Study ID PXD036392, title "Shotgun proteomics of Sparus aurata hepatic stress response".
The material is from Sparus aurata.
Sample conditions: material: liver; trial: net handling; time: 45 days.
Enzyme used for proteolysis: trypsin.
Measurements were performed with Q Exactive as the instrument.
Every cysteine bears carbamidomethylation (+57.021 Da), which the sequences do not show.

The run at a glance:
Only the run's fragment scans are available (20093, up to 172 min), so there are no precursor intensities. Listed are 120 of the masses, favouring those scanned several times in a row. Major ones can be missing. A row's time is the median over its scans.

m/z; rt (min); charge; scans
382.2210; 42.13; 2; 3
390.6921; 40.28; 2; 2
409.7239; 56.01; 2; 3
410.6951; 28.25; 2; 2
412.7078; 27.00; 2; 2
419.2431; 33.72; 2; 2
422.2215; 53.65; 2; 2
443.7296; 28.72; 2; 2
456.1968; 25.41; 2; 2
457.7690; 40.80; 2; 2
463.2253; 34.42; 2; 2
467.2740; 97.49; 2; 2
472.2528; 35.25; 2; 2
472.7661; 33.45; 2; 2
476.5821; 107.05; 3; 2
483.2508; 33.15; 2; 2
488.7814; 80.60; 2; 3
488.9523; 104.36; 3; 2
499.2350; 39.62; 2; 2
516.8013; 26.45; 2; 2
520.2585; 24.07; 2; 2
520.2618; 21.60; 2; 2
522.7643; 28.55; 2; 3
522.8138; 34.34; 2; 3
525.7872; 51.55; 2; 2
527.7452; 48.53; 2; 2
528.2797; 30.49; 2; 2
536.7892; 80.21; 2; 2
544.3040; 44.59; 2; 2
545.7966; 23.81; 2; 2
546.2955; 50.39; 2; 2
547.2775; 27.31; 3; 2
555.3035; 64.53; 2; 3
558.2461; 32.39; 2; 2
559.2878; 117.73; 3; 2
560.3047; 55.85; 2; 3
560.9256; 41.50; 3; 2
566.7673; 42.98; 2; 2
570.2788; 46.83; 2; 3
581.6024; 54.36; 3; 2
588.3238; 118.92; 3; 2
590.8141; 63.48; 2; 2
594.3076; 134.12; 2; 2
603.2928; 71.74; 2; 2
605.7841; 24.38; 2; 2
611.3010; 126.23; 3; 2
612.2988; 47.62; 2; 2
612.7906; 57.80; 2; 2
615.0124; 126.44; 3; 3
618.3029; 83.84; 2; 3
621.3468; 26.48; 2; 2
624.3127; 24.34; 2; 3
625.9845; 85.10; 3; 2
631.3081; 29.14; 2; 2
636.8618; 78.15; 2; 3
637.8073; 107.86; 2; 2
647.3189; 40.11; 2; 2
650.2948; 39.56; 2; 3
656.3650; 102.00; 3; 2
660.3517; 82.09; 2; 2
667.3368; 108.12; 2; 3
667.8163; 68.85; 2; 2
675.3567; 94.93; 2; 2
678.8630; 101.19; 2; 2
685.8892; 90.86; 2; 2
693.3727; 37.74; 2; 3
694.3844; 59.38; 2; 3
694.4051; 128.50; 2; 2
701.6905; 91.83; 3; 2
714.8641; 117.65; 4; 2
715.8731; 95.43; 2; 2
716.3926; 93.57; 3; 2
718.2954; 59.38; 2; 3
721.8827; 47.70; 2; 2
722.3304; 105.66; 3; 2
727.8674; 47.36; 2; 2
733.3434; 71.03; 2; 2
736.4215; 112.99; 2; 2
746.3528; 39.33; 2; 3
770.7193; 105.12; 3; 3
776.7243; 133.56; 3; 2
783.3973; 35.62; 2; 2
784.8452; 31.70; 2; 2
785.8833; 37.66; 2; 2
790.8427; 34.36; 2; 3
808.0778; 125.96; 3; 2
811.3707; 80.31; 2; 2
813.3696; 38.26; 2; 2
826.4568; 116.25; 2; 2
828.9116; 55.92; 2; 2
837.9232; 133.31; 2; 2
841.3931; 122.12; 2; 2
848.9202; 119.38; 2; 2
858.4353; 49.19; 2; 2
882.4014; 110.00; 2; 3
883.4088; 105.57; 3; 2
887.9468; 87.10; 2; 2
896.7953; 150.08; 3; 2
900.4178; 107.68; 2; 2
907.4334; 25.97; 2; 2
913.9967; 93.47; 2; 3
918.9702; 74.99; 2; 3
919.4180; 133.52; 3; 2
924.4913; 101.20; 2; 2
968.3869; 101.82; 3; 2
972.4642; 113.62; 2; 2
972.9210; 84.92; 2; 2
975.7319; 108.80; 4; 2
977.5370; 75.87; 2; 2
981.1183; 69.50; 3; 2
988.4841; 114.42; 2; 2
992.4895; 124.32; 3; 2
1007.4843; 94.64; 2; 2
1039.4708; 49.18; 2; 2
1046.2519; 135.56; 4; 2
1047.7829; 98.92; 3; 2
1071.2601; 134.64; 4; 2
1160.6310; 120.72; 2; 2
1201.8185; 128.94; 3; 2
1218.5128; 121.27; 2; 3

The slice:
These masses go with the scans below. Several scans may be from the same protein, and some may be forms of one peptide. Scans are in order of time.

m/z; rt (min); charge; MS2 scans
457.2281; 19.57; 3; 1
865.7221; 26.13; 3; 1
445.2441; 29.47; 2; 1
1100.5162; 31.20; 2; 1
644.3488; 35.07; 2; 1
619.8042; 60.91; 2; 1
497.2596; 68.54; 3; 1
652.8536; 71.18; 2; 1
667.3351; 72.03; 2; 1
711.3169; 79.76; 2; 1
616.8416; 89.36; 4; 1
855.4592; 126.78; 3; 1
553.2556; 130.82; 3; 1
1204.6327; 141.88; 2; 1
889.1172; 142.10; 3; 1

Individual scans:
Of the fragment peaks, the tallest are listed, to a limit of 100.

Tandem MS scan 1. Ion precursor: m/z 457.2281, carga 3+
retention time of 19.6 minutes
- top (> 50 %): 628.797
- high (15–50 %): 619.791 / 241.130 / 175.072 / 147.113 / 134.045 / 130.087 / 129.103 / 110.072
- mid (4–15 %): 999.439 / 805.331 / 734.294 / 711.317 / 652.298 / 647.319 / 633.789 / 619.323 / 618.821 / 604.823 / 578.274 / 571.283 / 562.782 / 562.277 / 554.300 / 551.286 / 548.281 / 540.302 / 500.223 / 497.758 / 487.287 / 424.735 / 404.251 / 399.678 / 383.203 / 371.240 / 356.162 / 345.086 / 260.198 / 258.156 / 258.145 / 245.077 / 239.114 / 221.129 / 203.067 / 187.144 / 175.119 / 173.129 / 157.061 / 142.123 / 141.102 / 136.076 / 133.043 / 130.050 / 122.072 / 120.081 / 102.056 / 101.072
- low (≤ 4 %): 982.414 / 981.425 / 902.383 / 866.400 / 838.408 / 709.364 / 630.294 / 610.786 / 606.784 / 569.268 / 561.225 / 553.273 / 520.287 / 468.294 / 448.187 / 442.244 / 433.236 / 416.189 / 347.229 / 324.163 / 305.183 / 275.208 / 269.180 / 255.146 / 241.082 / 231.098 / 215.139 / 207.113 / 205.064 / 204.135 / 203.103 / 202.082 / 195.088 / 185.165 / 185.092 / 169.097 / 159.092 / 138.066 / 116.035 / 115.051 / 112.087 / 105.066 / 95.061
Possible identities:
  ITRPPAGREEED - 0.99
Source protein: Twinfilin-1 (TWF1, A0A671YCK4)
Ion assignments:
Imm-E	102.056
Imm-R-NH3	112.087
y_1-H2O+	116.035
y_1+	134.045
a_2+	187.144
b_2+	215.139
y_2-H2O+	245.077
b_3+	371.240
b_4+	468.294
y_9++	500.223
b_10++	554.300
y_10-H2O++	569.268
y_10++	578.274
b_11++	618.821
b_11++ M+1	619.323
y_11-H2O++	619.791
y_11++	628.797
y_6+	734.294
y_7+	805.331
y_8+	902.383
y_9-H2O+	981.425
y_9-NH3+	982.414
y_9+	999.439

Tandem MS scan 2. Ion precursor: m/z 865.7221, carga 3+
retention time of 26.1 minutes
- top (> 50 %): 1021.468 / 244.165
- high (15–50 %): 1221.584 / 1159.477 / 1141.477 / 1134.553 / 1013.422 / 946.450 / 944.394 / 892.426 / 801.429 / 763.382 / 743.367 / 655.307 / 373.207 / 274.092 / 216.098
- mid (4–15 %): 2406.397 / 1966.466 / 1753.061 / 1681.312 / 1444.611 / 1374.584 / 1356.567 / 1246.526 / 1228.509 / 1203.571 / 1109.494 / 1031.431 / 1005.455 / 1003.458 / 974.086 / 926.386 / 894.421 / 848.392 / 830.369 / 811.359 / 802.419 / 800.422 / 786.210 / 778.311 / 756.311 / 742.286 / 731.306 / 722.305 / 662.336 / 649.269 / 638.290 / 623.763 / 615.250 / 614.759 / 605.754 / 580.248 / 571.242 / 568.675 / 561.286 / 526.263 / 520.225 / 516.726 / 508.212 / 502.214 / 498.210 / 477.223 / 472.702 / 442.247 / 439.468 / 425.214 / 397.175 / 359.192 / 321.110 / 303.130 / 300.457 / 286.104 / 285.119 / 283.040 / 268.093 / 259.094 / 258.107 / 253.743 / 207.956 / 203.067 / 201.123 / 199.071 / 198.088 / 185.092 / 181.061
Possible identities:
  STVHTESSDSQSQSIEETTTTDPK - 0.99
Source protein: Hypoxia up-regulated protein 1 (HYOU1, A0A671VD86)
Ion assignments:
SQ-H2O internal	198.088
TV internal	201.123
SD internal	203.067
SQ internal	216.098
y_2+	244.165
EE internal	259.094
SQS-H2O internal	285.119
SQS internal	303.130
y_3+	359.192
b_4+	425.214
b_9++	472.702
b_5+	526.263
y_5+	561.286
b_11-H2O++	571.242
b_11++	580.248
b_12-H2O++	614.759
b_12-NH3++	615.250
b_12++	623.763
b_6+	655.307
y_6+	662.336
b_14-H2O++	722.305
b_14++	731.306
y_7+	763.382
b_8-H2O+	811.359
y_8+	892.426
b_9-H2O+	926.386
b_9+	944.394
y_9-H2O+	1003.458
b_10-H2O+	1013.422
y_9+	1021.468
b_10+	1031.431
y_10+	1134.553
b_11-H2O+	1141.477
b_11+	1159.477
y_11-H2O+	1203.571
y_11+	1221.584
b_12-H2O+	1228.509
b_12+	1246.526
b_13-H2O+	1356.567
b_13+	1374.584

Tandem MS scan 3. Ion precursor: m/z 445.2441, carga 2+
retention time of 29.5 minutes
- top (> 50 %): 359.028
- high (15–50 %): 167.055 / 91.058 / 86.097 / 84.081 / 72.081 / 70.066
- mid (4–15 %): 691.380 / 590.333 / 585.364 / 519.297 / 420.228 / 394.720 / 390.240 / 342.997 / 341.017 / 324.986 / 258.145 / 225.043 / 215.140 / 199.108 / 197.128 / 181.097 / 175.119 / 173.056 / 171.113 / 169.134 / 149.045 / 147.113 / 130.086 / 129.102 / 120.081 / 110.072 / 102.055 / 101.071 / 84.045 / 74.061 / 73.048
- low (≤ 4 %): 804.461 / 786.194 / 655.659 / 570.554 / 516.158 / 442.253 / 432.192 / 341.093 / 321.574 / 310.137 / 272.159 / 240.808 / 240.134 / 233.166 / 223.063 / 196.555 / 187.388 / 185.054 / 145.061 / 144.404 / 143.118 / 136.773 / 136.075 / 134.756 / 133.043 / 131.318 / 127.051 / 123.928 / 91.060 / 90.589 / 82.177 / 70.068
Possible identities:
  TPTAVCLK - 0.99
Source protein: Hypoxia up-regulated protein 1 (HYOU1, A0A671VD86)
Ion assignments:
Imm-P	70.066
Imm-V	72.081
a_1+	74.061
Imm-K-NH3	84.081
Imm-L/I	86.097
y_1-H2O+	129.102
y_1-NH3+	130.086
Imm-C(cam)	133.043
y_1+	147.113
a_2+	171.113
b_2-H2O+	181.097
b_2+	199.108
a_3+	272.159
y_7++	394.720
y_3+	420.228
TAVC internal	432.192
y_4+	519.297
y_5+	590.333
y_6+	691.380

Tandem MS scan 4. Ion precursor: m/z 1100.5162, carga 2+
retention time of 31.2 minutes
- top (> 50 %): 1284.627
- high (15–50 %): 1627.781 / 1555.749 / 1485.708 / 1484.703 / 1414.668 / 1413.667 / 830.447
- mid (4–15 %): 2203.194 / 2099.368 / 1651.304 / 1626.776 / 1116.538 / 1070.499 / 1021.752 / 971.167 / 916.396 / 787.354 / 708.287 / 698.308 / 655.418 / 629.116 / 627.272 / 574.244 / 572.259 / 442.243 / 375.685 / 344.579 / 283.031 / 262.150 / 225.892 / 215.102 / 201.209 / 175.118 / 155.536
Possible identities:
  TNETGAAAAEPANGDQQNVVSR - 0.90
Source protein: Perilipin (plin3, A0A671XBN6)
Ion assignments:
y_1+	175.118
y_2+	262.150
b_6+	574.244
b_7-H2O+	627.272
b_8-H2O+	698.308
b_9+	787.354
y_7+	830.447
b_10+	916.396
y_10+	1116.538
y_12+	1284.627
y_13+	1413.667
y_13+ M+1	1414.668
y_14+	1484.703
y_14+ M+1	1485.708
y_15+	1555.749
y_16+	1626.776
y_16+ M+1	1627.781

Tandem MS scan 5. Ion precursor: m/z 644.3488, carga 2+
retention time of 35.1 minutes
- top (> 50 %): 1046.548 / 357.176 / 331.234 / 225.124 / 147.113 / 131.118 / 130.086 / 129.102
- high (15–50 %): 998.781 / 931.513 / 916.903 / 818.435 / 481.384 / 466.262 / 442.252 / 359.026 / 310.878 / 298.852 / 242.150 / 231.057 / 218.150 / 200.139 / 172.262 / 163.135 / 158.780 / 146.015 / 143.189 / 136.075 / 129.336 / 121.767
Possible identities:
  LQDLTDRDLAK - 0.99
Source protein: Hypoxia up-regulated protein 1 (HYOU1, A0A671VD86)
Ion assignments:
y_1-H2O+	129.102
y_1-NH3+	130.086
y_1+	147.113
y_2-H2O+	200.139
y_2+	218.150
b_2-NH3+	225.124
b_2+	242.150
y_3+	331.234
b_3+	357.176
y_8++	466.262
y_7+	818.435
y_8+	931.513
y_9+	1046.548

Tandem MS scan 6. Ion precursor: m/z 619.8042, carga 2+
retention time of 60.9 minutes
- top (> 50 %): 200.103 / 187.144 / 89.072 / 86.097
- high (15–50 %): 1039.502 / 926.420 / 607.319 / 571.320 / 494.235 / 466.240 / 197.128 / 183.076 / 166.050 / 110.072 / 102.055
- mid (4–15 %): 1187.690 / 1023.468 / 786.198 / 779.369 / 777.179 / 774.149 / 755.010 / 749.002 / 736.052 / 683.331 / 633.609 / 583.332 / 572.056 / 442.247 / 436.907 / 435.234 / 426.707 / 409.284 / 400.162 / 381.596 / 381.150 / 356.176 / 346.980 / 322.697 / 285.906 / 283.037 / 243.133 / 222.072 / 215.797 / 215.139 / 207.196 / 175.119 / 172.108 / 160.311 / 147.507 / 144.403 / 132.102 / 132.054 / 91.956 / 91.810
Possible identities:
  AQLENHIGDEL - 0.90
Source protein: Hypoxia up-regulated protein 1 (HYOU1, A0A671VD86)
Ion assignments:
Imm-L/I	86.097
Imm-E	102.055
Imm-H	110.072
y_1+	132.102
a_2+	172.108
b_2-NH3+	183.076
b_2+	200.103
y_2-H2O+	243.133
ENH internal	381.150
LENH internal	494.235
y_6+	683.331
y_7-H2O+	779.369
y_8+	926.420
y_9+	1039.502

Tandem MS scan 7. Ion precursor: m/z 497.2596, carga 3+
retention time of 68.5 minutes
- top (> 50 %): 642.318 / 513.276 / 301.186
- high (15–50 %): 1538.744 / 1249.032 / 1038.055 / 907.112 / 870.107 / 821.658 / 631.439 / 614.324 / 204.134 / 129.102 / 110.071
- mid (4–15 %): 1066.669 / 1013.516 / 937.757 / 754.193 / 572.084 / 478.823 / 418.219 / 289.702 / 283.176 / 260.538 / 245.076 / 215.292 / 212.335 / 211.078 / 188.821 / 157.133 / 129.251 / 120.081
Possible identities:
  RLQDEIDATFPGK - 0.90
Source protein: Cytochrome P450 3A (LOC115579252, A0A671TVE8)
Ion assignments:
Imm-F	120.081
y_1-H2O+	129.102
y_2+	204.134
DE internal	245.076
y_3-H2O+	283.176
y_3+	301.186
b_4+	513.276
a_5+	614.324
b_5+	642.318

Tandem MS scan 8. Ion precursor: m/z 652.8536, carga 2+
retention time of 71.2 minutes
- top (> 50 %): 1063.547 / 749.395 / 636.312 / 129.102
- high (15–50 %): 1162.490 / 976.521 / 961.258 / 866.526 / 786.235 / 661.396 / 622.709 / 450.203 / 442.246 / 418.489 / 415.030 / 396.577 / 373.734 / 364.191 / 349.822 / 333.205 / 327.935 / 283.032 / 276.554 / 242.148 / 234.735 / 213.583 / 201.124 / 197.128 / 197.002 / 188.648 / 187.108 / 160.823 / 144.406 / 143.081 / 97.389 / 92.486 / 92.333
Possible identities:
  AAVSGGIITAMGTR - 0.90
Source protein: Perilipin (plin3, A0A671XBN6)
Ion assignments:
b_2+	143.081
b_3+	242.148
y_6+	636.312
y_7+	749.395
y_10+	976.521
y_11+	1063.547

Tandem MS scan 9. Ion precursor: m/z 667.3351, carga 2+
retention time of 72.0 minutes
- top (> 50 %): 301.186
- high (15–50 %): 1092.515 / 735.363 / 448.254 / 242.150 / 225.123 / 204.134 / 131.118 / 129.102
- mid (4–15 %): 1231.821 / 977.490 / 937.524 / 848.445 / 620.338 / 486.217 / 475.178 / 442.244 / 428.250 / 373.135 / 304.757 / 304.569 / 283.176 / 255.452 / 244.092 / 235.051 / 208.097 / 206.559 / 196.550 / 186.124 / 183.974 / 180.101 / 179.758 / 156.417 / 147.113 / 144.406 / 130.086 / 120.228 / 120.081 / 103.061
Against scan 7, this peptide measures about 156.10 Da lighter. Shared peaks include that scan's y_2+ and y_3+. Moved by the same mass: that scan's b_5+ to 486.217 (b_4+ here).
Possible identities:
  LQDEIDATFPGK - 0.99
Source protein: Cytochrome P450 3A (LOC115579252, A0A671TVE8)
Ion assignments:
Imm-F	120.081
y_1-H2O+	129.102
y_1-NH3+	130.086
y_1+	147.113
y_2-H2O+	186.124
y_2+	204.134
b_2-NH3+	225.123
b_2+	242.150
QD internal	244.092
y_3-H2O+	283.176
y_3+	301.186
QDE internal	373.135
y_4+	448.254
b_4+	486.217
y_6+	620.338
y_7+	735.363
y_8+	848.445
y_9+	977.490
y_10+	1092.515

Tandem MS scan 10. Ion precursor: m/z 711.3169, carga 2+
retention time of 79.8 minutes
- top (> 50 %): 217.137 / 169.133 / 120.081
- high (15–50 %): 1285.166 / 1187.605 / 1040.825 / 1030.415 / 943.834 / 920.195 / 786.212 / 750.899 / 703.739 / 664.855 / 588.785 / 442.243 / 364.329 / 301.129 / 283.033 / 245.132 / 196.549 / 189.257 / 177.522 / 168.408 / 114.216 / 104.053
Possible identities:
  IMFCQTYAEMK - 0.60
Source protein: Cytochrome c oxidase subunit 4 (Cox4b, A0A0F6MX34), if the peptide is right
Ion assignments:
Imm-M	104.053
Imm-F	120.081
a_2+	217.137
b_2+	245.132
y_8+	1030.415

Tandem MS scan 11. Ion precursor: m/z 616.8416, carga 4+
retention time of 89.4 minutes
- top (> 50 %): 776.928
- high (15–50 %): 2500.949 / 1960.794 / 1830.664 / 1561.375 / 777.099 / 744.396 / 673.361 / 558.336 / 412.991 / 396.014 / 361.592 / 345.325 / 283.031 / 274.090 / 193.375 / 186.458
Possible identities:
  VQLRPTLRPAASFDPAADAQALR - 0.60
Source protein: Annexin (ANXA6, A0A671U8B3), if the peptide is right
Ion assignments:
y_5+	558.336
y_6+	673.361
y_7+	744.396
b_14++	776.928

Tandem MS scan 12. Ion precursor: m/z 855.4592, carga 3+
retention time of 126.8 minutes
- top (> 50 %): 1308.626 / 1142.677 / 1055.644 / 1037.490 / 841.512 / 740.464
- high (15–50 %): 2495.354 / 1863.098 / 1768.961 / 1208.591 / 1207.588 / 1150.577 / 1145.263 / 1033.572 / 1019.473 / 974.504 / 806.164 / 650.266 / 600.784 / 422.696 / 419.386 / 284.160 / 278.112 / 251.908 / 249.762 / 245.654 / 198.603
Possible identities:
  RSAEELYTSLGNTSTITPLLLER - 0.90
Source protein: Perilipin (plin3, A0A671XBN6)
Ion assignments:
y_6+	740.464
y_7+	841.512
b_9-H2O+	1019.473
b_9+	1037.490
y_9+	1055.644
y_10+	1142.677
b_10+	1150.577
b_11+	1207.588
b_11+ M+1	1208.591

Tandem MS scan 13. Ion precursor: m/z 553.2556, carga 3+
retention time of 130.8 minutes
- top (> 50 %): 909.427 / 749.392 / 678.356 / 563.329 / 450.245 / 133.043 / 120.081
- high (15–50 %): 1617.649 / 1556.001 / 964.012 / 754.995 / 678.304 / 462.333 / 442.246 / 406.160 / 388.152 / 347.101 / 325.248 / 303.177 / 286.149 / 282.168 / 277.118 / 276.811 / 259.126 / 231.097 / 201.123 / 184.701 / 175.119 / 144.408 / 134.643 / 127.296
Possible identities:
  TEFEELCADLFQR - 0.99
Source protein: Hypoxia up-regulated protein 1 (HYOU1, A0A671VD86)
Ion assignments:
Imm-F	120.081
Imm-C(cam)	133.043
y_1+	175.119
b_2+	231.097
EF internal	277.118
y_4++	282.168
y_2-NH3+	286.149
y_2+	303.177
CAD internal	347.101
EFE-H2O internal	388.152
EFE internal	406.160
y_3+	450.245
y_4+	563.329
y_5+	678.356
y_6+	749.392
y_7+	909.427

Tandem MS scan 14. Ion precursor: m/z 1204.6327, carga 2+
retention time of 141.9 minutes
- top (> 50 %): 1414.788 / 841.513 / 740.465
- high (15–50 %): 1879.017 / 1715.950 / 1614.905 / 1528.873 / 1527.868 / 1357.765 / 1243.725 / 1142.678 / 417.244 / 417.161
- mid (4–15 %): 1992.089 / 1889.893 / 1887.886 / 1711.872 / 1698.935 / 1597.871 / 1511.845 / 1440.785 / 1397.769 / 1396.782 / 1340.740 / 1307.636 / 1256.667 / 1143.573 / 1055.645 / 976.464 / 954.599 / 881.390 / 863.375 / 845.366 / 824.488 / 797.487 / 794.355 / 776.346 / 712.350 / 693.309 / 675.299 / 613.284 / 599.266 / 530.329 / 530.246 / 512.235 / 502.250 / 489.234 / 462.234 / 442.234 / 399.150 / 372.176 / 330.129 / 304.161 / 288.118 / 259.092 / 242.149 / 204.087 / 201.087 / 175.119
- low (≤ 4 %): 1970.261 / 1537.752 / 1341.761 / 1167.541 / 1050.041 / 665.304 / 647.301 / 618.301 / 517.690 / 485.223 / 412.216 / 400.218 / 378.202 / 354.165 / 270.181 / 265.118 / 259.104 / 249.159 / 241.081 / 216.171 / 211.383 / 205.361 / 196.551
Compared with scan 12, this peptide measures about 156.10 Da lighter. Shared peaks include that scan's y_6+, y_7+, y_9+ and y_10+. Shifted by that mass: scan 12's b_9+ to 881.390 (b_8+ here).
Possible identities:
  SAEELYTSLGNTSTITPLLLER - 0.99
Source protein: Perilipin (plin3, A0A671XBN6)
Ion assignments:
y_1+	175.119
AE internal	201.087
EE-H2O internal	241.081
EE internal	259.092
YT internal	265.118
b_3+	288.118
y_2+	304.161
AEE internal	330.129
EEL-H2O internal	354.165
EEL internal	372.176
LYT internal	378.202
b_4-H2O+	399.150
y_3-NH3+	400.218
b_4+	417.161
y_3+	417.244
a_5+	502.250
b_5-H2O+	512.235
b_5+	530.246
y_4+	530.329
b_6-H2O+	675.299
b_6+	693.309
y_6+	740.465
b_7-H2O+	776.346
b_7+	794.355
y_7-NH3+	824.488
y_7+	841.513
b_8-H2O+	863.375
b_8+	881.390
y_8+	954.599
b_9-H2O+	976.464
y_9+	1055.645
y_10+	1142.678
y_11+	1243.725
y_12-NH3+	1340.740
y_12+	1357.765
y_13-H2O+	1396.782
y_13-NH3+	1397.769
y_13+	1414.788
y_14+	1527.868
y_14+ M+1	1528.873
y_15-NH3+	1597.871
y_15+	1614.905
y_16-NH3+	1698.935
y_16+	1715.950
y_17+	1879.017
y_18+	1992.089

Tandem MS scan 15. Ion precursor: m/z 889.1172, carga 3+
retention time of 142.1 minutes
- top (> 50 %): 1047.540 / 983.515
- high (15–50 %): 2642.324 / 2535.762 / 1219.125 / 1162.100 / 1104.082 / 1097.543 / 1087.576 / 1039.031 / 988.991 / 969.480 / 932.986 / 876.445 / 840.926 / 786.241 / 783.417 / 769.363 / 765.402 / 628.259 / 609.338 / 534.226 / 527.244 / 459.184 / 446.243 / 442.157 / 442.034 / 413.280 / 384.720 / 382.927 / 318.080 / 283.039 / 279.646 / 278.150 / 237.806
Possible identities:
  TGANDLQTLADRLAQQSICASLYR - 0.90
Source protein: 3'(2'),5'-bisphosphate nucleotidase 1 (BPNT1, A0A671XM87)
Ion assignments:
b_5-NH3+	442.157
b_5+	459.184
y_5+	609.338
y_6+	769.363
y_13++	783.417
y_14++	840.926
y_15++	876.445
y_16++	932.986
y_8+	969.480
y_17++	983.515
y_18-NH3++	1039.031
y_18++	1047.540
y_9+	1097.543
y_19++	1104.082

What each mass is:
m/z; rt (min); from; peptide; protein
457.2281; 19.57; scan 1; ITRPPAGREEED; TWF1
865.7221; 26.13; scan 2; STVHTESSDSQSQSIEETTTTDPK; HYOU1
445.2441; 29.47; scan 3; TPTAVCLK; HYOU1
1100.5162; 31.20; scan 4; TNETGAAAAEPANGDQQNVVSR; plin3
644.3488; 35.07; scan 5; LQDLTDRDLAK; HYOU1
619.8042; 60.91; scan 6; AQLENHIGDEL; HYOU1
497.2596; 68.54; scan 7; RLQDEIDATFPGK; Cytochrome P450 3A (A0A671TVE8)
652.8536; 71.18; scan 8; AAVSGGIITAMGTR; plin3
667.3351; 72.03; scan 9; LQDEIDATFPGK; Cytochrome P450 3A (A0A671TVE8)
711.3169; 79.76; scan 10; IMFCQTYAEMK (uncertain); Cox4b, if the peptide is right
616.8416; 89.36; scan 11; VQLRPTLRPAASFDPAADAQALR (uncertain); ANXA6, if the peptide is right
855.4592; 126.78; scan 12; RSAEELYTSLGNTSTITPLLLER; plin3
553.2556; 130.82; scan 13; TEFEELCADLFQR; HYOU1
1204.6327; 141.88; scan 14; SAEELYTSLGNTSTITPLLLER; plin3
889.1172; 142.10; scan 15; TGANDLQTLADRLAQQSICASLYR; BPNT1

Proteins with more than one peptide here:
- Scans 2, 3, 5, 6 and 13: 5 peptides of Hypoxia up-regulated protein 1 (HYOU1, A0A671VD86). These scans cover residues 61-68, 337-349, 707-717, 953-976 and 979-989 of its 989 residues.
- Scans 4, 8, 12 and 14: 4 peptides of Perilipin (plin3, A0A671XBN6). These scans cover residues 7-28, 149-162 and 351-373 of its 426 residues.
- Scans 7 and 9: 2 peptides of Cytochrome P450 3A (LOC115579252, A0A671TVE8). These scans cover residues 333-345 of its 512 residues.